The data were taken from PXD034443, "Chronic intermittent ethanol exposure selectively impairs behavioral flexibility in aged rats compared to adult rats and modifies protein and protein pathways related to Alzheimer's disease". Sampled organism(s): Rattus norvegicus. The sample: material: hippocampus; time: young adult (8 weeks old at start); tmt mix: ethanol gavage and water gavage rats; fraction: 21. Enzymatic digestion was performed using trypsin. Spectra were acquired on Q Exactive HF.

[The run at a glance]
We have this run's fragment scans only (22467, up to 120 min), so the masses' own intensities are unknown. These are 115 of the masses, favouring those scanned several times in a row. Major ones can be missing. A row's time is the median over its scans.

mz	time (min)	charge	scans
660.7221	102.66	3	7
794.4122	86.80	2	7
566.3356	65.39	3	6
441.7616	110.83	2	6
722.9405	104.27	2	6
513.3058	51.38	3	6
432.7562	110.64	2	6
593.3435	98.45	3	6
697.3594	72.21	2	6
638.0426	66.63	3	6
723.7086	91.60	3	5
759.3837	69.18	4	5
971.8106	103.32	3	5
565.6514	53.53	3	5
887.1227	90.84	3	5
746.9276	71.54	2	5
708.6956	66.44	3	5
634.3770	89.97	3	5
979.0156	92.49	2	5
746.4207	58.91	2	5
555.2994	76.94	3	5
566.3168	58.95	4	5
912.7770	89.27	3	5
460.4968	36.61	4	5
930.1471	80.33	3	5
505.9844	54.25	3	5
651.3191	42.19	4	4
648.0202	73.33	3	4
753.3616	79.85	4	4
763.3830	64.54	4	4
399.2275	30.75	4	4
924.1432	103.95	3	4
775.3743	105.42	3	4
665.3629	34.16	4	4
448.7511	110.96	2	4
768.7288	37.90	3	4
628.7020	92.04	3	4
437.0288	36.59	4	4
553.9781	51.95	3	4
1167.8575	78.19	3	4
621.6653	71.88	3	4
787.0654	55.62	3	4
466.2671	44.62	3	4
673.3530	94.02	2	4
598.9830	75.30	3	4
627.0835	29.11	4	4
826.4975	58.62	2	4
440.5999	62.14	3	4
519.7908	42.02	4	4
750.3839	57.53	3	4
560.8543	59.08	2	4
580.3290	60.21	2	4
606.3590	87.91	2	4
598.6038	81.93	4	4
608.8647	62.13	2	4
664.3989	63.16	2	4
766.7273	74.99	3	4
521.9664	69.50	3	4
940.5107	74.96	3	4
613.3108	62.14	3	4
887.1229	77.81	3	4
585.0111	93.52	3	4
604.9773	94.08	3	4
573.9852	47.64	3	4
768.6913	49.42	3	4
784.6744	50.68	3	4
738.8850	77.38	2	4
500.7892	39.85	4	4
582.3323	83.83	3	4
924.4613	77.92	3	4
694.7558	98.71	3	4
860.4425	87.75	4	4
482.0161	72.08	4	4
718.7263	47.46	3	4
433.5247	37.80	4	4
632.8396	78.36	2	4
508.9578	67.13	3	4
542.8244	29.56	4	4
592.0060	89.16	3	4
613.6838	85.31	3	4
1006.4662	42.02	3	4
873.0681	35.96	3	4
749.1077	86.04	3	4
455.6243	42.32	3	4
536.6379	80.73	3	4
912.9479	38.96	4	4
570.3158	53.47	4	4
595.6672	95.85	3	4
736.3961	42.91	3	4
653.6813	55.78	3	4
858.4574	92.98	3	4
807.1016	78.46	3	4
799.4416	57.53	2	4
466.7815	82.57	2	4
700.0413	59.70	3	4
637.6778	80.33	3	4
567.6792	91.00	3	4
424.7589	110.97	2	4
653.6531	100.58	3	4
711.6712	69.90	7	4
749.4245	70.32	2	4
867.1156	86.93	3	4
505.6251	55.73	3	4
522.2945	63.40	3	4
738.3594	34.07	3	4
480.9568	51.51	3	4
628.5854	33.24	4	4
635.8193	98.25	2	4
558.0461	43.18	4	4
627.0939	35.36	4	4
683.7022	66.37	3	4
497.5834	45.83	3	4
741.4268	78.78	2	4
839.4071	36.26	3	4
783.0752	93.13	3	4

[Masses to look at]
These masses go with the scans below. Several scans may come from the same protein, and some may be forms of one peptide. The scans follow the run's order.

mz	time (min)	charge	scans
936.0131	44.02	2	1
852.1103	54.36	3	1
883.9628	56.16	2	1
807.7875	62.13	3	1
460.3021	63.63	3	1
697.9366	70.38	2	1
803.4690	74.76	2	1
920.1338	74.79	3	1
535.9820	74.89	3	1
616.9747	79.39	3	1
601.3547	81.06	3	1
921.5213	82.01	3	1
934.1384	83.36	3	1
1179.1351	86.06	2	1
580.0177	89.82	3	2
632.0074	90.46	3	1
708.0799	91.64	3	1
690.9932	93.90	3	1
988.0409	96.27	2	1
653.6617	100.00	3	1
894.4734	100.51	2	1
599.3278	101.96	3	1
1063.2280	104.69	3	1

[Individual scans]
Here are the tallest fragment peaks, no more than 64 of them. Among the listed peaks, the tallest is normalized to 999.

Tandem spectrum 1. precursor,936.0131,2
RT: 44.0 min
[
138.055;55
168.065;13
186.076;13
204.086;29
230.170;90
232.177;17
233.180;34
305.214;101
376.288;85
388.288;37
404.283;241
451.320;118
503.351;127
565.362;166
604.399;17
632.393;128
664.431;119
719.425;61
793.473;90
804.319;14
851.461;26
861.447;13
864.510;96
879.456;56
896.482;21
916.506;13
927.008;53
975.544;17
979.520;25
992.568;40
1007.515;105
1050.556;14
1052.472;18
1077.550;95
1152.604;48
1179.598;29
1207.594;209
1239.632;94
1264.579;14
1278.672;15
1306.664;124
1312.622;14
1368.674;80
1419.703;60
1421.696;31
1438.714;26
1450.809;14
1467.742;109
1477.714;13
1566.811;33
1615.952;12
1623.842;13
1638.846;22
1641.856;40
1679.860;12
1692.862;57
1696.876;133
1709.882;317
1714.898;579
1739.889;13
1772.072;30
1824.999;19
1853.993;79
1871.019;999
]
Rank 1: (+304.21)-VVESC(+57.02)QAEVNK(+304.21)
Assignment confidence: 0.99
Not ruled out: none in contention
Source protein: Abraxas 2, BRISC complex subunit (Abraxas2, D4A415)
Fragment matches:
m/z 305.214: whole tag
m/z 376.288: a1
m/z 404.283: b1
m/z 451.320: y1
m/z 503.351: b2
m/z 565.362: y2
m/z 604.399: a3
m/z 632.393: b3
m/z 664.431: y3
m/z 719.425: b4
m/z 793.473: y4
m/z 851.461: a5
m/z 861.447: b5-H2O
m/z 864.510: y5
m/z 879.456: b5
m/z 927.008: prec-H2O^2
m/z 975.544: y6-NH3
m/z 979.520: a6
m/z 992.568: y6
m/z 1007.515: b6
m/z 1152.604: y7
m/z 1179.598: a8
m/z 1207.594: b8
m/z 1239.632: y8
m/z 1278.672: a9
m/z 1306.664: b9
m/z 1368.674: y9
m/z 1467.742: y10
m/z 1871.019: prec

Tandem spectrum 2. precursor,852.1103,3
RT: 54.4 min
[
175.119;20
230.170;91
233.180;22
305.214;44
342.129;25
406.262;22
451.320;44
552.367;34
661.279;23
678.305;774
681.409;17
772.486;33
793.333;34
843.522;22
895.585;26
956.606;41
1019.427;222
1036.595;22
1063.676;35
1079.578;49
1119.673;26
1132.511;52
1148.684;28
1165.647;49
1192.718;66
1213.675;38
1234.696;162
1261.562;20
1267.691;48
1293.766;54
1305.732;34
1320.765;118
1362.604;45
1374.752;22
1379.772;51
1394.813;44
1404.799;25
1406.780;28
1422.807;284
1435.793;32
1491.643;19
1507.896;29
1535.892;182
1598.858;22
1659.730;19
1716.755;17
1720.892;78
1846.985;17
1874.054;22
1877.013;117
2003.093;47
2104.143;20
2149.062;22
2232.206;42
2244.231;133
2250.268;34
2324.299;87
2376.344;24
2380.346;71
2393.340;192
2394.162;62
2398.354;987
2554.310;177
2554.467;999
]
Rank 1: (+304.21)-TK(+304.21)GPAETELPEDPSMMGR
Assignment confidence: 0.99
Not ruled out: none in contention
Source protein: Potassium voltage-gated channel subfamily KQT member 2 (Kcnq2, O88943)
Fragment matches:
m/z 175.119: y1
m/z 305.214: whole tag
m/z 342.129: int. PED
m/z 406.262: b1
m/z 661.279: y6-NH3
m/z 678.305: y6
m/z 793.333: y7
m/z 895.585: b3
m/z 1019.427: y9
m/z 1063.676: b5
m/z 1132.511: y10
m/z 1192.718: b6
m/z 1261.562: y11
m/z 1293.766: b7
m/z 1362.604: y12
m/z 1394.813: a8
m/z 1404.799: b8-H2O
m/z 1422.807: b8
m/z 1491.643: y13
m/z 1507.896: a9
m/z 1535.892: b9
m/z 1659.730: y15
m/z 1716.755: y16
m/z 1877.013: b12
m/z 2149.062: y17
m/z 2554.310: prec

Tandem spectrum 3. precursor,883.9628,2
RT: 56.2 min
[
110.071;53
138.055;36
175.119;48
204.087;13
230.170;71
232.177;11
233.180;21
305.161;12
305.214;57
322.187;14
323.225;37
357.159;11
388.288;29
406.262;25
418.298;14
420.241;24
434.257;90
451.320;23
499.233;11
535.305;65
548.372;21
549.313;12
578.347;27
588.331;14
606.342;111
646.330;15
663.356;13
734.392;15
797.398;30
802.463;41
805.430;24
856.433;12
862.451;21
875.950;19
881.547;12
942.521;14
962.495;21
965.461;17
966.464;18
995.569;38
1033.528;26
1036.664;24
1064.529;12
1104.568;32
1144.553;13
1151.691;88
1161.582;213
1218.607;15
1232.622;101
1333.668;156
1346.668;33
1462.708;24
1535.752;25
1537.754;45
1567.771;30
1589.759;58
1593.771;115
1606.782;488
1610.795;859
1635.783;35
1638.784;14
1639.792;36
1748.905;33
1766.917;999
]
Rank 1: (+304.21)-ETAPVC(+57.02)AANQVFR
Assignment confidence: 0.99
Not ruled out: none in contention
Source protein: Nuclear protein MDM1 (Mdm1, Q5PQN4)
Fragment matches:
m/z 175.119: y1
m/z 305.161: y2-NH3
m/z 305.214: whole tag
m/z 322.187: y2
m/z 357.159: int. PVC(+57.02)
m/z 406.262: a1
m/z 434.257: b1
m/z 499.233: int. PVC(+57.02)AA
m/z 535.305: b2
m/z 549.313: y4
m/z 578.347: a3
m/z 588.331: b3-H2O
m/z 606.342: b3
m/z 646.330: y5-NH3
m/z 663.356: y5
m/z 734.392: y6
m/z 802.463: b5
m/z 805.430: y7
m/z 962.495: b6
m/z 965.461: y8
m/z 966.464: y8 isotope
m/z 1033.528: b7
m/z 1064.529: y9
m/z 1104.568: b8
m/z 1144.553: y10-NH3
m/z 1161.582: y10
m/z 1218.607: b9
m/z 1232.622: y11
m/z 1333.668: y12
m/z 1346.668: b10
m/z 1766.917: prec

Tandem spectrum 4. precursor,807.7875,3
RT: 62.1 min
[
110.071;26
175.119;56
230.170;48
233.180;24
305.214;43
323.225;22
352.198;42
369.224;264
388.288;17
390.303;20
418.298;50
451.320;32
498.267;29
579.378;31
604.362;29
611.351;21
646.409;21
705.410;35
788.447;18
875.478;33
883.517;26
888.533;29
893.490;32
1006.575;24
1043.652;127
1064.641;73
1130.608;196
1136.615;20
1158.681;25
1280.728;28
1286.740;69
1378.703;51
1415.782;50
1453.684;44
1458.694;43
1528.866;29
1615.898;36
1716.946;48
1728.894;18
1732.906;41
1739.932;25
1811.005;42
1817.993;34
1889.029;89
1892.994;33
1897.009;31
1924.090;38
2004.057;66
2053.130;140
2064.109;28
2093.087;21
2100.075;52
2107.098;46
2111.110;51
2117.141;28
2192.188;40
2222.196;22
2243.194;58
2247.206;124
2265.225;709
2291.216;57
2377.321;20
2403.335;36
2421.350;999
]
Rank 1: (+304.21)-LN(+0.98)ATTSLEQDK(+304.21)IEPPR
Assignment confidence: 0.98
Not ruled out: none in contention
Source protein: Wolframin ER transmembrane glycoprotein (Wfs1, E9PT53)
Fragment matches:
m/z 175.119: y1
m/z 305.214: whole tag
m/z 352.198: y3-NH3
m/z 369.224: y3
m/z 390.303: a1
m/z 418.298: b1
m/z 498.267: y4
m/z 604.362: b3
m/z 611.351: y5
m/z 705.410: b4
m/z 788.447: b5-H2O
m/z 875.478: b6-H2O
m/z 893.490: b6
m/z 1006.575: b7
m/z 1043.652: y6
m/z 1158.681: y7
m/z 1286.740: y8
m/z 1378.703: b10
m/z 1415.782: y9
m/z 1528.866: y10
m/z 1615.898: y11
m/z 1716.946: y12
m/z 1811.005: b11
m/z 1817.993: y13
m/z 1889.029: y14
m/z 1924.090: b12
m/z 2004.057: y15
m/z 2053.130: b13
m/z 2421.350: prec

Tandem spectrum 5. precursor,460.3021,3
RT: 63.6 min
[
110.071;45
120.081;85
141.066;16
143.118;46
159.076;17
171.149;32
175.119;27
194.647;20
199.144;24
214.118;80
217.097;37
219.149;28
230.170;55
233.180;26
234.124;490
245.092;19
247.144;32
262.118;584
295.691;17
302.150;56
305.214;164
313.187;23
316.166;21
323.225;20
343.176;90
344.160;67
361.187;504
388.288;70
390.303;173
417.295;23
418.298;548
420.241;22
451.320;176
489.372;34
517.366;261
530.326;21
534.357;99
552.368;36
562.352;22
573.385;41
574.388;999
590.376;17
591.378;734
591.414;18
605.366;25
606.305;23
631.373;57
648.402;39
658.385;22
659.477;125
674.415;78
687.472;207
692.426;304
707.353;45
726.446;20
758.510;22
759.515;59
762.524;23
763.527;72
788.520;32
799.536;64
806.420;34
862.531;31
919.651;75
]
Rank 1: (+304.21)-LVGLTGT(-18.01)K(+304.21)
Assignment confidence: 0.85
Not ruled out: none of these [0.15]
Source protein: Similar to SCO cytochrome oxidase deficient homolog 1 (Yeast) (Predicted) (Sco1, A6HFH6)
Fragment matches:
m/z 141.066: int. GT(-18.01)
m/z 159.076: int. TG
m/z 305.214: whole tag
m/z 390.303: a1
m/z 418.298: b1
m/z 451.320: y1
m/z 489.372: a2
m/z 517.366: b2
m/z 534.357: y2
m/z 574.388: b3
m/z 591.378: y3
m/z 659.477: a4
m/z 674.415: y4-H2O
m/z 687.472: b4
m/z 692.426: y4
m/z 788.520: b5
m/z 862.531: y6

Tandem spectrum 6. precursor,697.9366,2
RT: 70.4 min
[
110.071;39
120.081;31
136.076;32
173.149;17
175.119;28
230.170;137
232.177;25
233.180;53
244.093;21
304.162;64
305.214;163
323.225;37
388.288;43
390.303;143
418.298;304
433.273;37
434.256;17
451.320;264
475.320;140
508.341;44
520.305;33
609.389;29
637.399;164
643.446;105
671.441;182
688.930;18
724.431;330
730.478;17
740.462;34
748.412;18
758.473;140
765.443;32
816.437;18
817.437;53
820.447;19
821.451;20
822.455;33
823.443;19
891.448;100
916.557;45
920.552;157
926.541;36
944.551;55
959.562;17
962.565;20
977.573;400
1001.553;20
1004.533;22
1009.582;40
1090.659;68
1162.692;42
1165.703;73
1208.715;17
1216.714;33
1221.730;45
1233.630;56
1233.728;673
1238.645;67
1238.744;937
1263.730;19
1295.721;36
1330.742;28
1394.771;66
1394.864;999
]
Rank 1: (+304.21)-LGPVSWK(+304.21)
Assignment confidence: 0.99
Not ruled out: none in contention
Source protein: Similar to SCO cytochrome oxidase deficient homolog 1 (Yeast) (Predicted) (Sco1, A6HFH6)
Fragment matches:
m/z 305.214: whole tag
m/z 390.303: a1
m/z 418.298: b1
m/z 451.320: y1
m/z 475.320: b2
m/z 637.399: y2
m/z 643.446: a4
m/z 671.441: b4
m/z 688.930: prec-H2O^2
m/z 724.431: y3
m/z 730.478: a5
m/z 740.462: b5-H2O
m/z 758.473: b5
m/z 916.557: a6
m/z 920.552: y5
m/z 926.541: b6-H2O
m/z 944.551: b6
m/z 959.562: y6-H2O
m/z 977.573: y6
m/z 1394.864: prec

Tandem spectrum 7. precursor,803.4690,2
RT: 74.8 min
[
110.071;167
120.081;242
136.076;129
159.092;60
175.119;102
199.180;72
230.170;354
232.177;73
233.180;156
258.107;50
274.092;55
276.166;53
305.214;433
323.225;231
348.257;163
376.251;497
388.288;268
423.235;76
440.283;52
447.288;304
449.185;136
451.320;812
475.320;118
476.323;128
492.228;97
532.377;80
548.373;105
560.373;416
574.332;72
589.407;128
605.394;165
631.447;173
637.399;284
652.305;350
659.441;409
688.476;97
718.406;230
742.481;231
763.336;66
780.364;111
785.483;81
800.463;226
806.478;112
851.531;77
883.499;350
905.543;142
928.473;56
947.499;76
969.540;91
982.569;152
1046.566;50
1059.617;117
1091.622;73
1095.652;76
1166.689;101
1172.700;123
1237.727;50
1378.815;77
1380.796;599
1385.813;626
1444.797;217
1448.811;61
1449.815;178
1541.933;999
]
Rank 1: (+304.21)-AALVM(+15.99)YWK(+304.21)
Assignment confidence: 0.99
Not ruled out: none in contention
Source protein: Wolframin ER transmembrane glycoprotein (Wfs1, E9PT53)
Fragment matches:
m/z 136.076: Y immonium
m/z 159.092: W immonium
m/z 305.214: whole tag
m/z 348.257: a1
m/z 376.251: b1
m/z 447.288: b2
m/z 451.320: y1
m/z 532.377: a3
m/z 560.373: b3
m/z 631.447: a4
m/z 637.399: y2
m/z 659.441: b4
m/z 742.481: b5-CH4SO
m/z 800.463: y3
m/z 806.478: b5
m/z 883.499: y4-CH4SO
m/z 905.543: b6-CH4SO
m/z 947.499: y4
m/z 969.540: b6
m/z 982.569: y5-CH4SO
m/z 1046.566: y5
m/z 1091.622: b7-CH4SO
m/z 1095.652: y6-CH4SO
m/z 1166.689: y7-CH4SO

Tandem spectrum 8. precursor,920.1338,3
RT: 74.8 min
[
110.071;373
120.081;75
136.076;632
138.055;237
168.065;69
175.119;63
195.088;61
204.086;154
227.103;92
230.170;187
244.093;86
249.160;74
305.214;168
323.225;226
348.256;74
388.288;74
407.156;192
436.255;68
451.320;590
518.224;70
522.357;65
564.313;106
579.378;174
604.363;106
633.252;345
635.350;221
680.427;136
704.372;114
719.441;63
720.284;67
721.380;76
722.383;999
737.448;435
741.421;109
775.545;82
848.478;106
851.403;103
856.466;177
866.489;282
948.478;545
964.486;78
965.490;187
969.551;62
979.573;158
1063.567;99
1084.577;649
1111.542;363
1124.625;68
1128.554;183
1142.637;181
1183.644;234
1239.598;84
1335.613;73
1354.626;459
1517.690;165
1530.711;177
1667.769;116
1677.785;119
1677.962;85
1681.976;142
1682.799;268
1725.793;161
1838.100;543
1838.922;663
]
Rank 1: (+304.21)-MQASPEYQDYVYLEGTQK(+304.21)
Assignment confidence: 0.99
Not ruled out: none in contention
Source protein: Rho GTPase-activating protein 35 (Arhgap35, P81128)
Fragment matches:
m/z 136.076: Y immonium
m/z 227.103: int. PE
m/z 244.093: int. QD
m/z 305.214: whole tag
m/z 407.156: int. YQD
m/z 436.255: b1
m/z 451.320: y1
m/z 518.224: int. PEYQ
m/z 564.313: b2
m/z 579.378: y2
m/z 633.252: int. PEYQD
m/z 635.350: b3
m/z 680.427: y3
m/z 704.372: b4-H2O
m/z 719.441: y4-H2O
m/z 722.383: b4
m/z 737.448: y4
m/z 848.478: y5-H2O
m/z 866.489: y5
m/z 948.478: b6
m/z 979.573: y6
m/z 1111.542: b7
m/z 1124.625: y7-H2O
m/z 1142.637: y7
m/z 1239.598: b8
m/z 1354.626: b9
m/z 1517.690: b10

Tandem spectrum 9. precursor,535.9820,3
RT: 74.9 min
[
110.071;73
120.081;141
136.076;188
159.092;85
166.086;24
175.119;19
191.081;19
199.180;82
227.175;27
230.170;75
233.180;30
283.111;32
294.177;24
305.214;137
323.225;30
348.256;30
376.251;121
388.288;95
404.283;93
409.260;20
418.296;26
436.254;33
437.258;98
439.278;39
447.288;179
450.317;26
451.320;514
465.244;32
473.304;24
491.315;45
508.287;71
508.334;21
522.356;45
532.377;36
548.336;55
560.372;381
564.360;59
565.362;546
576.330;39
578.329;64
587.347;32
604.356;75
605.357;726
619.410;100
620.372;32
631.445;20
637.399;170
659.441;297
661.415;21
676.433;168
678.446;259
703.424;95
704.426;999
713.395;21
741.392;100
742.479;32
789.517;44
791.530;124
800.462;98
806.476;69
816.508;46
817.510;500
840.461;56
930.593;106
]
Same neutral mass as scan 7, at another charge and at about the same time. The peaks in common include scan 7's b1, b2, b3, b4, b5, y1, y2 and y3.
Rank 1: (+304.21)-AALVM(+15.99)YWK(+304.21)
Assignment confidence: 0.99
Not ruled out: none in contention
Source protein: Wolframin ER transmembrane glycoprotein (Wfs1, E9PT53)
Fragment matches:
m/z 136.076: Y immonium
m/z 159.092: W immonium
m/z 305.214: whole tag
m/z 348.256: a1
m/z 376.251: b1
m/z 447.288: b2
m/z 451.320: y1
m/z 532.377: a3
m/z 560.372: b3
m/z 620.372: y2-NH3
m/z 631.445: a4
m/z 637.399: y2
m/z 659.441: b4
m/z 742.479: b5-CH4SO
m/z 800.462: y3
m/z 806.476: b5

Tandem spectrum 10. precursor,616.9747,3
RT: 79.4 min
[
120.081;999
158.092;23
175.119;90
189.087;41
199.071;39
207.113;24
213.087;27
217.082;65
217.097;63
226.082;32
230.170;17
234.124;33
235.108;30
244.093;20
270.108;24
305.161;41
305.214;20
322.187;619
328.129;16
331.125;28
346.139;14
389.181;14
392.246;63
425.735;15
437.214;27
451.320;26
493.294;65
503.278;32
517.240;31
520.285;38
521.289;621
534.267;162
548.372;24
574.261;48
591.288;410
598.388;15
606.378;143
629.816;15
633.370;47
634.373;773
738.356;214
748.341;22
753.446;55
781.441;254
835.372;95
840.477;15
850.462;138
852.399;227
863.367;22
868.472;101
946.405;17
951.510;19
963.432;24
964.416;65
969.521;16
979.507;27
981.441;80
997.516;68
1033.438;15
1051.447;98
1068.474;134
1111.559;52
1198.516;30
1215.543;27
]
Rank 1: (+304.21)-SEIFSENFGPDFR
Assignment confidence: 0.99
Not ruled out: none in contention
Source protein: Solute carrier family 12 member 2 (Slc12a2, E9PTX9)
Fragment matches:
m/z 120.081: F immonium
m/z 158.092: y1-NH3
m/z 175.119: y1
m/z 189.087: int. SE-CO
m/z 199.071: int. SE-H2O
m/z 207.113: int. FS-CO
m/z 213.087: int. PD
m/z 217.082: int. SE
m/z 217.097: int. FS-H2O
m/z 226.082: int. EN-H2O
m/z 235.108: int. FS
m/z 244.093: int. EN
m/z 270.108: int. GPD
m/z 305.161: y2-NH3
m/z 305.214: whole tag
m/z 322.187: y2
m/z 331.125: int. SEN
m/z 392.246: b1
m/z 437.214: y3
m/z 493.294: a2
m/z 503.278: b2-H2O
m/z 517.240: y4-NH3
m/z 521.289: b2
m/z 534.267: y4
m/z 574.261: y5-NH3
m/z 591.288: y5
m/z 606.378: a3
m/z 634.373: b3
m/z 738.356: y6
m/z 753.446: a4
m/z 781.441: b4
m/z 835.372: y7-NH3
m/z 840.477: a5
m/z 850.462: b5-H2O
m/z 852.399: y7
m/z 868.472: b5
m/z 963.432: y8-H2O
m/z 964.416: y8-NH3
m/z 969.521: a6
m/z 979.507: b6-H2O
m/z 981.441: y8
m/z 997.516: b6
m/z 1051.447: y9-NH3
m/z 1068.474: y9
m/z 1111.559: b7
m/z 1198.516: y10-NH3
m/z 1215.543: y10

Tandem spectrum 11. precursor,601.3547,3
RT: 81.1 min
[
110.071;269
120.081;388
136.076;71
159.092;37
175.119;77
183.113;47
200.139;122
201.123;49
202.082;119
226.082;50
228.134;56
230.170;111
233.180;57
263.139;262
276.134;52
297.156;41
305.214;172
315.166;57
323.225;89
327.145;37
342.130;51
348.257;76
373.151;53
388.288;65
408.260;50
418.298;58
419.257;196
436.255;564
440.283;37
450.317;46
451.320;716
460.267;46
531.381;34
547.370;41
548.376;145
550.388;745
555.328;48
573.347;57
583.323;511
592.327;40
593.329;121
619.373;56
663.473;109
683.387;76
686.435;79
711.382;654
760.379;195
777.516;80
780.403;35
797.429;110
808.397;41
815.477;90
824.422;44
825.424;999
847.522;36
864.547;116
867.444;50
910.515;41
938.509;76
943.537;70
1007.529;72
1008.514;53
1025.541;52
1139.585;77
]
Rank 1: (+304.21)-MFQNISNIVK(+304.21)
Assignment confidence: 0.99
Not ruled out: none in contention
Source protein: G protein-coupled receptor associated sorting protein 2 (Gprasp2, D4A542)
Fragment matches:
m/z 120.081: F immonium
m/z 183.113: int. IS-H2O
m/z 200.139: int. NI-CO
m/z 201.123: int. IS
m/z 202.082: int. SN
m/z 228.134: int. NI
m/z 276.134: int. FQ
m/z 297.156: int. NIS-H2O
m/z 305.214: whole tag
m/z 315.166: int. NIS
m/z 408.260: a1
m/z 436.255: b1
m/z 451.320: y1
m/z 550.388: y2
m/z 555.328: a2
m/z 583.323: b2
m/z 663.473: y3
m/z 683.387: a3
m/z 711.382: b3
m/z 777.516: y4
m/z 797.429: a4
m/z 808.397: b4-NH3
m/z 825.424: b4
m/z 847.522: y5-NH3
m/z 864.547: y5
m/z 910.515: a5
m/z 938.509: b5
m/z 1007.529: b6-H2O
m/z 1008.514: b6-NH3
m/z 1025.541: b6
m/z 1139.585: b7

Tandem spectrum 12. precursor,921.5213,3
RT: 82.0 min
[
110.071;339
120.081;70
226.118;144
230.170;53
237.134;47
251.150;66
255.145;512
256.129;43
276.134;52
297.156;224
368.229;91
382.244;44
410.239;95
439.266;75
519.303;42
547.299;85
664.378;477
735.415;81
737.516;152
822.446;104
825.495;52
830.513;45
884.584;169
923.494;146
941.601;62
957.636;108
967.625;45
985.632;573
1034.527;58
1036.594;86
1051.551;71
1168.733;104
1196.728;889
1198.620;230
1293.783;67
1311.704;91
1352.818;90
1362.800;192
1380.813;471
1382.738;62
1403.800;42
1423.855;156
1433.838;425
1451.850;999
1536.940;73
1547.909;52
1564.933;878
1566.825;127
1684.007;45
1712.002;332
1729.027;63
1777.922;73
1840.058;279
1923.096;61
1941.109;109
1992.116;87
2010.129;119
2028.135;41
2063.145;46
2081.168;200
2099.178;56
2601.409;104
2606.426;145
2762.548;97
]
Rank 1: (+304.21)-K(+304.21)FTPNPSAIFQTSAPQALHV
Assignment confidence: 0.99
Not ruled out: none in contention
Source protein: MAP6 domain containing 1 (Map6d1, A0ABK0L8G5)
Fragment matches:
m/z 110.071: H immonium
m/z 120.081: F immonium
m/z 226.118: int. PQ
m/z 237.134: y2-H2O
m/z 251.150: int. LH
m/z 255.145: y2
m/z 256.129: int. PSA
m/z 276.134: int. FQ
m/z 297.156: int. APQ
m/z 368.229: y3
m/z 410.239: int. PQAL
m/z 439.266: y4
m/z 547.299: int. PQALH
m/z 664.378: y6
m/z 735.415: y7
m/z 737.516: b1
m/z 822.446: y8
m/z 884.584: b2
m/z 923.494: y9
m/z 957.636: a3
m/z 967.625: b3-H2O
m/z 985.632: b3
m/z 1034.527: y10-NH3
m/z 1051.551: y10
m/z 1168.733: a5
m/z 1196.728: b5
m/z 1198.620: y11
m/z 1293.783: b6
m/z 1311.704: y12
m/z 1352.818: a7
m/z 1362.800: b7-H2O
m/z 1380.813: b7
m/z 1382.738: y13
m/z 1423.855: a8
m/z 1433.838: b8-H2O
m/z 1451.850: b8
m/z 1536.940: a9
m/z 1547.909: b9-NH3
m/z 1564.933: b9
m/z 1566.825: y15
m/z 1684.007: a10
m/z 1712.002: b10
m/z 1777.922: y17
m/z 1840.058: b11
m/z 1923.096: b12-H2O
m/z 1941.109: b12
m/z 2010.129: b13-H2O
m/z 2028.135: b13
m/z 2081.168: b14-H2O
m/z 2099.178: b14
m/z 2762.548: prec

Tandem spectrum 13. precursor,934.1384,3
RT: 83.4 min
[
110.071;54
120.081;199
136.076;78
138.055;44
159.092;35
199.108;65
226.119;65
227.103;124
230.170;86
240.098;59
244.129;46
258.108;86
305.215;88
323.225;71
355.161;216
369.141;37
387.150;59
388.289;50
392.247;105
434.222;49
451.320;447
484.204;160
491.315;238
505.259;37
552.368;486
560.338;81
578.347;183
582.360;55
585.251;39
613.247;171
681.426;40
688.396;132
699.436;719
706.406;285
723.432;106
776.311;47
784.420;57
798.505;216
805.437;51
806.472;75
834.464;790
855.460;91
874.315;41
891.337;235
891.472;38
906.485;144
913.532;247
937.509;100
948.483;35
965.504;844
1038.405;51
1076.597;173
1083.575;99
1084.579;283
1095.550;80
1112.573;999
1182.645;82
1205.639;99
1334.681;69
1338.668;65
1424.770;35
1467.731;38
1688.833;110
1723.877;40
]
Rank 1: (+304.21)-SVSQQMFPEQEEYDVFTK(+304.21)
Assignment confidence: 0.99
Not ruled out: none in contention
Source protein: non-specific serine/threonine protein kinase (Bmp2k, A0A8I6GK59)
Fragment matches:
m/z 120.081: F immonium
m/z 136.076: Y immonium
m/z 199.108: int. PE-CO
m/z 227.103: int. PE
m/z 240.098: int. EQ-H2O
m/z 258.108: int. EQ
m/z 305.215: whole tag
m/z 355.161: int. PEQ
m/z 369.141: int. EQE-H2O
m/z 387.150: int. EQE
m/z 392.247: b1
m/z 451.320: y1
m/z 484.204: int. PEQE
m/z 491.315: b2
m/z 552.368: y2
m/z 560.338: b3-H2O
m/z 578.347: b3
m/z 613.247: int. PEQEE
m/z 681.426: y3-H2O
m/z 688.396: b4-H2O
m/z 699.436: y3
m/z 706.406: b4
m/z 776.311: int. PEQEEY
m/z 798.505: y4
m/z 806.472: a5
m/z 834.464: b5
m/z 913.532: y5
m/z 937.509: a6
m/z 948.483: b6-NH3
m/z 965.504: b6
m/z 1076.597: y6
m/z 1084.579: a7
m/z 1095.550: b7-NH3
m/z 1112.573: b7
m/z 1205.639: y7
m/z 1334.681: y8
m/z 1338.668: b9
m/z 1688.833: y11

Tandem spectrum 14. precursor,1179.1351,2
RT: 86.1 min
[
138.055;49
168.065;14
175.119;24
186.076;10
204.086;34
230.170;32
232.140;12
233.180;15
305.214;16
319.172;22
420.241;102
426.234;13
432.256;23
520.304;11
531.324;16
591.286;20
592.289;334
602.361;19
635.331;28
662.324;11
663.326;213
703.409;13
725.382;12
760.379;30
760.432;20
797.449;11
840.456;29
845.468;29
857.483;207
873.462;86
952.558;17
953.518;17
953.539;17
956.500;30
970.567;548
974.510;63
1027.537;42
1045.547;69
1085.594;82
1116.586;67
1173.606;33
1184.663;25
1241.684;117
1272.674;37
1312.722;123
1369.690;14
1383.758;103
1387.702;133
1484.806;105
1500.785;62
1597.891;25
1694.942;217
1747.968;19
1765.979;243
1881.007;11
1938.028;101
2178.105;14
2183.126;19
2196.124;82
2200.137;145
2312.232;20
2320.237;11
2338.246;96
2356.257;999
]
Rank 1: (+304.21)-DGDAPLTAAGVDLPGTAVLSGR
Assignment confidence: 0.99
Not ruled out: none in contention
Source protein: Solute carrier family 12 member 2 (Slc12a2, E9PTX9)
Fragment matches:
m/z 175.119: y1
m/z 232.140: y2
m/z 305.214: whole tag
m/z 319.172: y3
m/z 420.241: b1
m/z 426.234: int. PGTAV
m/z 432.256: y4
m/z 531.324: y5
m/z 592.289: b3
m/z 602.361: y6
m/z 635.331: a4
m/z 663.326: b4
m/z 703.409: y7
m/z 760.379: b5
m/z 760.432: y8
m/z 840.456: y9-NH3
m/z 845.468: a6
m/z 857.483: y9
m/z 873.462: b6
m/z 952.558: y10-H2O
m/z 953.539: y10-NH3
m/z 956.500: b7-H2O
m/z 970.567: y10
m/z 974.510: b7
m/z 1027.537: b8-H2O
m/z 1045.547: b8
m/z 1085.594: y11
m/z 1116.586: b9
m/z 1173.606: b10
m/z 1184.663: y12
m/z 1241.684: y13
m/z 1272.674: b11
m/z 1312.722: y14
m/z 1369.690: b12-H2O
m/z 1383.758: y15
m/z 1387.702: b12
m/z 1484.806: y16
m/z 1500.785: b13
m/z 1597.891: y17
m/z 1694.942: y18
m/z 1747.968: y19-H2O
m/z 1765.979: y19
m/z 1881.007: y20
m/z 1938.028: y21

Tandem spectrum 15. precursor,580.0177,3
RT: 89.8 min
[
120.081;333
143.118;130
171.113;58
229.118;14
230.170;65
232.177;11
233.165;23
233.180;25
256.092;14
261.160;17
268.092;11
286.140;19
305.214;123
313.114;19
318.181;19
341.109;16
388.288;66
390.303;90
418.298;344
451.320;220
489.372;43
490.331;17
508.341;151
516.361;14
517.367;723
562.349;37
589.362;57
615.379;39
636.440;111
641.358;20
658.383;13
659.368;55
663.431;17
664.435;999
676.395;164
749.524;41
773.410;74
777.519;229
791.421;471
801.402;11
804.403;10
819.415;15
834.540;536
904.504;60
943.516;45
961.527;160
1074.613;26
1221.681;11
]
Rank 1: (+304.21)-LVFLGLDN(-17.03)AGK(+304.21)
Assignment confidence: 0.70
Not ruled out: none of these [0.30]
Source protein: Small COPII coat GTPase SAR1B (Sar1b, Q5HZY2), if the peptide is right
Fragment matches:
m/z 120.081: F immonium
m/z 143.118: int. LG-CO
m/z 171.113: int. LG
m/z 229.118: int. LD
m/z 233.165: int. FL-CO
m/z 261.160: int. FL
m/z 286.140: int. GLD
m/z 305.214: whole tag
m/z 318.181: int. FLG
m/z 341.109: int. DN(-17.03)AG
m/z 390.303: a1
m/z 418.298: b1
m/z 451.320: y1
m/z 489.372: a2
m/z 490.331: y2-H2O
m/z 508.341: y2
m/z 517.367: b2
m/z 562.349: y3-NH3
m/z 636.440: a3
m/z 658.383: y4-H2O
m/z 659.368: y4-NH3
m/z 664.435: b3
m/z 676.395: y4
m/z 749.524: a4
m/z 773.410: y5-H2O
m/z 777.519: b4
m/z 791.421: y5
m/z 834.540: b5
m/z 904.504: y6
m/z 943.516: y7-H2O
m/z 961.527: y7
m/z 1074.613: y8
m/z 1221.681: y9

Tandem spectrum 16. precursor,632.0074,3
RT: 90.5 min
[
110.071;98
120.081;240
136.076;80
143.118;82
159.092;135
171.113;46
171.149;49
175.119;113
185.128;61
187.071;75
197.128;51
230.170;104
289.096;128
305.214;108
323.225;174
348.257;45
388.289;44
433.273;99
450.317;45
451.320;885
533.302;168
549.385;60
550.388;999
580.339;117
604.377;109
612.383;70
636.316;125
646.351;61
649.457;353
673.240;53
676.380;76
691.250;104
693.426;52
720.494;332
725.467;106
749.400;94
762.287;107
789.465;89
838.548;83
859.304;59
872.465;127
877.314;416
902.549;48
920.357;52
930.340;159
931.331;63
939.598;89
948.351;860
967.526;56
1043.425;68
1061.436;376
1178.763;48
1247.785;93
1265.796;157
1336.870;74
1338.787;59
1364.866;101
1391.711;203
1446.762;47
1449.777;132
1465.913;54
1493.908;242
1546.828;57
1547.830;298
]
Rank 1: C(+57.02)QWSEADALLAVVK(+304.21)
Assignment confidence: 0.99
Not ruled out: none in contention
Source protein: Scaffold attachment factor B1 (Safb, O88453)
Fragment matches:
m/z 143.118: int. AV-CO
m/z 159.092: W immonium
m/z 171.113: int. AV
m/z 185.128: int. AL
m/z 187.071: int. AD
m/z 289.096: b2
m/z 305.214: whole tag
m/z 451.320: y1
m/z 550.388: y2
m/z 649.457: y3
m/z 673.240: b5-H2O
m/z 691.250: b5
m/z 720.494: y4
m/z 762.287: b6
m/z 859.304: b7-H2O
m/z 877.314: b7
m/z 920.357: a8
m/z 930.340: b8-H2O
m/z 931.331: b8-NH3
m/z 948.351: b8
m/z 1043.425: b9-H2O
m/z 1061.436: b9

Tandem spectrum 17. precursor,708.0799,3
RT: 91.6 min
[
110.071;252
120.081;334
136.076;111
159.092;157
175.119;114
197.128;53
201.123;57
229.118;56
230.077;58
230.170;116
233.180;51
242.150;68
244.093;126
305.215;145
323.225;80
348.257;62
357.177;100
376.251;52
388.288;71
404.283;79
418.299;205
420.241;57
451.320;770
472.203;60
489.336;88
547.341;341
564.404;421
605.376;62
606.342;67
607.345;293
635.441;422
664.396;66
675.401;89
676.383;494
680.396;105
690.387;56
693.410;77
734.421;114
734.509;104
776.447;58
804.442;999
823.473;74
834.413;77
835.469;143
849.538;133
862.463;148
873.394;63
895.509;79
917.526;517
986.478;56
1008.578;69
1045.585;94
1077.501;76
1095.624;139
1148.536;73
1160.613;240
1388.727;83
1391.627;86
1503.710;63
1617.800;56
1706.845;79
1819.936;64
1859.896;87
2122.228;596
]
Rank 1: (+304.21)-LEEQLQDLDVALK(+304.21)
Assignment confidence: 0.99
Not ruled out: none in contention
Source protein: Remodeling and spacing factor 1 (Rsf1, D3ZGQ8)
Fragment matches:
m/z 201.123: int. DL-CO
m/z 229.118: int. DL
m/z 242.150: int. QL
m/z 244.093: int. QD
m/z 305.215: whole tag
m/z 357.177: int. LQD
m/z 418.299: b1
m/z 451.320: y1
m/z 472.203: int. QDLD
m/z 547.341: b2
m/z 564.404: y2
m/z 635.441: y3
m/z 676.383: b3
m/z 734.509: y4
m/z 776.447: a4
m/z 804.442: b4
m/z 849.538: y5
m/z 917.526: b5
m/z 1045.585: b6
m/z 1160.613: b7
m/z 1388.727: b9
m/z 2122.228: prec

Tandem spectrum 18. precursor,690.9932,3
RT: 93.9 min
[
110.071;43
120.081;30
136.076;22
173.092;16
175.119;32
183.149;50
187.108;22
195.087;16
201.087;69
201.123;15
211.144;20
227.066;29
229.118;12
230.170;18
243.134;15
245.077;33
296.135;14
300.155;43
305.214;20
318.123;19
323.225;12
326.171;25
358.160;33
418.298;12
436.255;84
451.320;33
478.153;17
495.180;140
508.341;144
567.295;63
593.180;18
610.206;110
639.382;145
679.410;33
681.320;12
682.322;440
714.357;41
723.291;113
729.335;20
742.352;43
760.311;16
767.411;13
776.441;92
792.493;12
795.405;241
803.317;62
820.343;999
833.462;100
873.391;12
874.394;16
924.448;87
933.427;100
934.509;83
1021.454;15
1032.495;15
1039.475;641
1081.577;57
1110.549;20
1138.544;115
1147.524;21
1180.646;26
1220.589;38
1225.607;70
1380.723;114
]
Rank 1: (+304.21)-MMDLEDVIPLDC(+57.02)C(+57.02)R
Assignment confidence: 0.99
Not ruled out: none in contention
Source protein: Ubiquitin carboxyl-terminal hydrolase 47 (Usp47, A0A8I6A571)
Fragment matches:
m/z 175.119: y1
m/z 183.149: int. IP-CO
m/z 201.123: int. DL-CO
m/z 211.144: int. IP
m/z 227.066: int. ED-H2O
m/z 229.118: int. DL
m/z 243.134: int. LE
m/z 245.077: int. ED
m/z 305.214: whole tag
m/z 318.123: y2-NH3
m/z 326.171: int. PLD
m/z 358.160: int. DLE
m/z 436.255: b1
m/z 478.153: y3-NH3
m/z 495.180: y3
m/z 567.295: b2
m/z 593.180: y4-NH3
m/z 610.206: y4
m/z 682.322: b3
m/z 723.291: y5
m/z 767.411: a4
m/z 795.405: b4
m/z 803.317: y6-NH3
m/z 820.343: y6
m/z 924.448: b5
m/z 933.427: y7
m/z 1032.495: y8
m/z 1039.475: b6
m/z 1110.549: a7
m/z 1138.544: b7
m/z 1147.524: y9

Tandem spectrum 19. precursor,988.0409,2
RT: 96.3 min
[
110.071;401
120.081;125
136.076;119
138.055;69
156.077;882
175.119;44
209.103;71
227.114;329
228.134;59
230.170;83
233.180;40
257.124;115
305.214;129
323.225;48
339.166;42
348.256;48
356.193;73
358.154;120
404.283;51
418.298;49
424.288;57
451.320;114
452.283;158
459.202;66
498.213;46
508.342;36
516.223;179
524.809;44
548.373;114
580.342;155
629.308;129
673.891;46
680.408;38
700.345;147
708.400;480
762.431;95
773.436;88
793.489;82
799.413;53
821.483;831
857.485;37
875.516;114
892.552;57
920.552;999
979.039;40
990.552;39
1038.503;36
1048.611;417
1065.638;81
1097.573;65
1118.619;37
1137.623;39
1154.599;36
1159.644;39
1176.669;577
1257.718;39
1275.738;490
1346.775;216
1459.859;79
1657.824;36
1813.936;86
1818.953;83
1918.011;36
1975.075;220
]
Rank 1: (+304.21)-FQQLVQQVALGTMAH
Assignment confidence: 0.99
Not ruled out: none in contention
Source protein: Elongation factor Ts, mitochondrial (Tsfm, Q9QYU2)
Fragment matches:
m/z 110.071: H immonium
m/z 120.081: F immonium
m/z 156.077: y1
m/z 209.103: y2-H2O
m/z 227.114: y2
m/z 228.134: int. VQ
m/z 257.124: int. QQ
m/z 305.214: whole tag
m/z 356.193: int. VQQ
m/z 358.154: y3
m/z 424.288: a1
m/z 452.283: b1
m/z 459.202: y4
m/z 498.213: y5-H2O
m/z 516.223: y5
m/z 580.342: b2
m/z 629.308: y6
m/z 680.408: a3
m/z 700.345: y7
m/z 708.400: b3
m/z 793.489: a4
m/z 799.413: y8
m/z 821.483: b4
m/z 892.552: a5
m/z 920.552: b5
m/z 979.039: prec-H2O^2
m/z 1038.503: y10-NH3
m/z 1048.611: b6
m/z 1154.599: y11
m/z 1159.644: b7-NH3
m/z 1176.669: b7
m/z 1257.718: b8-H2O
m/z 1275.738: b8
m/z 1346.775: b9
m/z 1459.859: b10
m/z 1975.075: prec

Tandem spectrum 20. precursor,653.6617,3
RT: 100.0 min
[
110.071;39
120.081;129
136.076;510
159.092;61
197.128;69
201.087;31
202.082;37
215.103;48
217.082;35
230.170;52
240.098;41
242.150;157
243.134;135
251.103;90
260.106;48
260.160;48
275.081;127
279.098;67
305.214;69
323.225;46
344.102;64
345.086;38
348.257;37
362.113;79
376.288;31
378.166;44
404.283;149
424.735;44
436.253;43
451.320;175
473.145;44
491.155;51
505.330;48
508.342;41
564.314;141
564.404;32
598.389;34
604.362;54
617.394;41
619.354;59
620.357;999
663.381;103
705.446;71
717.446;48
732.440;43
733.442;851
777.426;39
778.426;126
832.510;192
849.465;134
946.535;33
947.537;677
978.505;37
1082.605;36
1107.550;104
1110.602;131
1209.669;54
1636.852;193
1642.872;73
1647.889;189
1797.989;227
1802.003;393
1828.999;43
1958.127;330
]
Rank 1: (+304.21)-VTDLVDYVC(+57.02)NSEQL
Assignment confidence: 0.99
Not ruled out: none in contention
Source protein: Remodeling and spacing factor 1 (Rsf1, D3ZGQ8)
Fragment matches:
m/z 136.076: Y immonium
m/z 202.082: int. NS
m/z 215.103: int. VD
m/z 217.082: int. TD
m/z 242.150: y2-H2O
m/z 243.134: y2-NH3
m/z 251.103: int. DY-CO
m/z 260.106: int. VC(+57.02)
m/z 260.160: y2
m/z 275.081: int. C(+57.02)N
m/z 279.098: int. DY
m/z 305.214: whole tag
m/z 344.102: int. C(+57.02)NS-H2O
m/z 362.113: int. C(+57.02)NS
m/z 376.288: a1
m/z 378.166: int. VDY
m/z 404.283: b1
m/z 491.155: int. C(+57.02)NSE
m/z 505.330: b2
m/z 620.357: b3
m/z 705.446: a4
m/z 733.442: b4
m/z 832.510: b5
m/z 947.537: b6
m/z 1082.605: a7
m/z 1110.602: b7
m/z 1209.669: b8

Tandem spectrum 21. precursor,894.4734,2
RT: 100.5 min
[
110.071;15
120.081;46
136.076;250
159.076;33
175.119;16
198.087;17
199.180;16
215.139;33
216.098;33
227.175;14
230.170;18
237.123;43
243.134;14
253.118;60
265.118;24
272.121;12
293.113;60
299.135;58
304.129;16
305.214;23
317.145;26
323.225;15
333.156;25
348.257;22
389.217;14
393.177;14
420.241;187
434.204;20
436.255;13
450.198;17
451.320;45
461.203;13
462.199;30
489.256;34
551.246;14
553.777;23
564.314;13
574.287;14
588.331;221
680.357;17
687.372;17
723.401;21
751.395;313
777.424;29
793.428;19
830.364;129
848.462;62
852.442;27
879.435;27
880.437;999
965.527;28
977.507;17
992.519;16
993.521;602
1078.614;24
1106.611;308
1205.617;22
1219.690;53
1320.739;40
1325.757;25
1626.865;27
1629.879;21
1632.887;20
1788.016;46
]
Rank 1: (+304.21)-DPAYELLITGGTYA
Assignment confidence: 0.99
Not ruled out: none in contention
Source protein: Tetraspanin (Tspan3, F7F5Z9)
Fragment matches:
m/z 136.076: Y immonium
m/z 159.076: int. TG
m/z 198.087: int. TGG-H2O
m/z 199.180: int. LL-CO
m/z 215.139: int. IT
m/z 216.098: int. TGG
m/z 227.175: int. LL
m/z 237.123: int. TY-CO
m/z 243.134: int. EL
m/z 253.118: y2
m/z 265.118: int. TY
m/z 293.113: int. YE
m/z 305.214: whole tag
m/z 317.145: int. TGGT
m/z 393.177: y4-H2O
m/z 420.241: b1
m/z 450.198: y5-H2O
m/z 461.203: int. PAYE
m/z 551.246: y6-H2O
m/z 574.287: int. PAYEL
m/z 588.331: b3
m/z 687.372: int. PAYELL
m/z 723.401: a4
m/z 751.395: b4
m/z 852.442: a5
m/z 880.437: b5
m/z 965.527: a6
m/z 993.521: b6
m/z 1078.614: a7
m/z 1106.611: b7
m/z 1219.690: b8
m/z 1320.739: b9

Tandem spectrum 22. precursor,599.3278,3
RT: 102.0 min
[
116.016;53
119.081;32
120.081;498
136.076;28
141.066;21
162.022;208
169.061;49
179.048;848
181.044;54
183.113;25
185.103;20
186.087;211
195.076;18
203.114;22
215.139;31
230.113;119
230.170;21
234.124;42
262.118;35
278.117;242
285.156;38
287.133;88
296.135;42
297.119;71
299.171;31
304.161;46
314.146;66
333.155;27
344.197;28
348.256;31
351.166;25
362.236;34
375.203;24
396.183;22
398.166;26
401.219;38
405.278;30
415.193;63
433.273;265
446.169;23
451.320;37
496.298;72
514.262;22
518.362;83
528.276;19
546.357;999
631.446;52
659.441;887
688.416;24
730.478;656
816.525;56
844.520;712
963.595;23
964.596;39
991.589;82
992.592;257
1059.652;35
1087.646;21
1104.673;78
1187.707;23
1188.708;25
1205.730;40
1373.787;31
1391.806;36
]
Rank 1: (+304.21)-GALLANFLTQGQVC(+57.02)
Assignment confidence: 0.99
Not ruled out: none in contention
Source protein: 4-trimethylaminobutyraldehyde dehydrogenase (Aldh9a1, Q9JLJ3)
Fragment matches:
m/z 120.081: F immonium
m/z 179.048: y1
m/z 186.087: int. AN
m/z 215.139: int. LT
m/z 230.113: int. TQ
m/z 234.124: int. NF-CO
m/z 262.118: int. NF
m/z 278.117: y2
m/z 285.156: int. GQV
m/z 287.133: int. TQG
m/z 299.171: int. LAN
m/z 314.146: int. QGQ
m/z 333.155: int. ANF
m/z 362.236: b1
m/z 375.203: int. NFL
m/z 405.278: a2
m/z 415.193: int. TQGQ
m/z 433.273: b2
m/z 446.169: y4-NH3
m/z 518.362: a3
m/z 546.357: b3
m/z 631.446: a4
m/z 659.441: b4
m/z 730.478: b5
m/z 816.525: a6
m/z 844.520: b6
m/z 963.595: a7
m/z 991.589: b7
m/z 1087.646: b8-NH3
m/z 1104.673: b8
m/z 1187.707: b9-H2O
m/z 1188.708: b9-H2O isotope
m/z 1205.730: b9

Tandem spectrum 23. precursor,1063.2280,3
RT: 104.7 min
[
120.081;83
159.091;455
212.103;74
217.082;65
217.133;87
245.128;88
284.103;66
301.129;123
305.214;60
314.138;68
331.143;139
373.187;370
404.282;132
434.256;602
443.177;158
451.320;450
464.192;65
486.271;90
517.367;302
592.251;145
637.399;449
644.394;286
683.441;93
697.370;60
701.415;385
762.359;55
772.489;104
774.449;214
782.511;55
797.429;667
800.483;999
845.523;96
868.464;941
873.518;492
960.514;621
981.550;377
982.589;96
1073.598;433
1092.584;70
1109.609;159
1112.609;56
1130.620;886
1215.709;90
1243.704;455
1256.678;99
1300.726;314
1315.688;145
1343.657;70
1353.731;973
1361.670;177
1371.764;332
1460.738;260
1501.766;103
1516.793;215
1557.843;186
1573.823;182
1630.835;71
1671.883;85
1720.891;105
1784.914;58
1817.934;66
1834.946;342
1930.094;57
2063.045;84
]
Rank 1: (+304.21)-EPLGVC(+57.02)LGIGAWNYPFQIAC(+57.02)WK(+304.21)
Assignment confidence: 0.99
Not ruled out: none in contention
Source protein: 4-trimethylaminobutyraldehyde dehydrogenase (Aldh9a1, Q9JLJ3)
Fragment matches:
m/z 120.081: F immonium
m/z 159.091: W immonium
m/z 217.133: int. PF-CO
m/z 245.128: int. PF
m/z 301.129: int. WN
m/z 305.214: whole tag
m/z 331.143: int. C(+57.02)LG
m/z 373.187: int. PFQ
m/z 434.256: b1
m/z 451.320: y1
m/z 464.192: int. WNY
m/z 486.271: int. PFQI
m/z 637.399: y2
m/z 644.394: b3
m/z 701.415: b4
m/z 772.489: a5
m/z 797.429: y3
m/z 800.483: b5
m/z 868.464: y4
m/z 960.514: b6
m/z 981.550: y5
m/z 1073.598: b7
m/z 1092.584: y6-NH3
m/z 1109.609: y6
m/z 1112.609: b8-H2O
m/z 1130.620: b8
m/z 1215.709: a9
m/z 1243.704: b9
m/z 1256.678: y7
m/z 1300.726: b10
m/z 1353.731: y8
m/z 1371.764: b11
m/z 1516.793: y9
m/z 1557.843: b12
m/z 1630.835: y10
m/z 1671.883: b13
m/z 1817.934: b14-NH3
m/z 1834.946: b14

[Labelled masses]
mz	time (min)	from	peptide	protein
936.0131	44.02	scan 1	(+304.21)-VVESC(+57.02)QAEVNK(+304.21)	Abraxas2
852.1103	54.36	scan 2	(+304.21)-TK(+304.21)GPAETELPEDPSMMGR	Kcnq2
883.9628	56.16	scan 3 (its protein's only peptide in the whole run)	(+304.21)-ETAPVC(+57.02)AANQVFR	Mdm1 (rests on one peptide)
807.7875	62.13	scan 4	(+304.21)-LN(+0.98)ATTSLEQDK(+304.21)IEPPR	Wfs1
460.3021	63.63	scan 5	(+304.21)-LVGLTGT(-18.01)K(+304.21)	Sco1
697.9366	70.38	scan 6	(+304.21)-LGPVSWK(+304.21)	Sco1
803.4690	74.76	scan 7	(+304.21)-AALVM(+15.99)YWK(+304.21)	Wfs1
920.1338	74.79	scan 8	(+304.21)-MQASPEYQDYVYLEGTQK(+304.21)	Arhgap35
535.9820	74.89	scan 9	(+304.21)-AALVM(+15.99)YWK(+304.21)	Wfs1
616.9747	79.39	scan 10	(+304.21)-SEIFSENFGPDFR	Slc12a2
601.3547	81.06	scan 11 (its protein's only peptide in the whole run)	(+304.21)-MFQNISNIVK(+304.21)	Gprasp2 (rests on one peptide)
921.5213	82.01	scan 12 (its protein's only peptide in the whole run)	(+304.21)-K(+304.21)FTPNPSAIFQTSAPQALHV	Map6d1 (rests on one peptide)
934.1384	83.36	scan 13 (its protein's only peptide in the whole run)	(+304.21)-SVSQQMFPEQEEYDVFTK(+304.21)	Bmp2k (rests on one peptide)
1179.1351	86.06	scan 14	(+304.21)-DGDAPLTAAGVDLPGTAVLSGR	Slc12a2
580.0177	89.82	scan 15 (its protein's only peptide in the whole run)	(+304.21)-LVFLGLDN(-17.03)AGK(+304.21) (uncertain)	Sar1b, if the peptide is right (rests on one peptide)
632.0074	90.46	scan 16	C(+57.02)QWSEADALLAVVK(+304.21)	Safb
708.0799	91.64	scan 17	(+304.21)-LEEQLQDLDVALK(+304.21)	Rsf1
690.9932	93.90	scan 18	(+304.21)-MMDLEDVIPLDC(+57.02)C(+57.02)R	Usp47
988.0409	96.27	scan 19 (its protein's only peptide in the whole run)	(+304.21)-FQQLVQQVALGTMAH	Tsfm (rests on one peptide)
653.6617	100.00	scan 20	(+304.21)-VTDLVDYVC(+57.02)NSEQL	Rsf1
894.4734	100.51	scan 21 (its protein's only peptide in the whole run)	(+304.21)-DPAYELLITGGTYA	Tspan3 (rests on one peptide)
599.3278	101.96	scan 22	(+304.21)-GALLANFLTQGQVC(+57.02)	Aldh9a1
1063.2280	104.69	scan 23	(+304.21)-EPLGVC(+57.02)LGIGAWNYPFQIAC(+57.02)WK(+304.21)	Aldh9a1

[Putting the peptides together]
- Scans 4, 7 and 9: 2 peptides of Wolframin ER transmembrane glycoprotein (Wfs1, E9PT53). These scans cover residues 80-95 and 233-240 of its 943 residues.
- Scans 5 and 6: 2 peptides of Similar to SCO cytochrome oxidase deficient homolog 1 (Yeast) (Predicted) (Sco1, A6HFH6). These scans cover residues 73-79 and 207-214 of its 284 residues.
- Scans 10 and 14: 2 peptides of Solute carrier family 12 member 2 (Slc12a2, E9PTX9). These scans cover residues 18-39 and 461-473 of its 1203 residues.
- Scans 17 and 20: 2 peptides of Remodeling and spacing factor 1 (Rsf1, D3ZGQ8). These scans cover residues 951-963 and 1435-1448 of its 1448 residues.
- Scans 22 and 23: 2 peptides of 4-trimethylaminobutyraldehyde dehydrogenase (Aldh9a1, Q9JLJ3). These scans cover residues 145-166 and 275-288 of its 494 residues.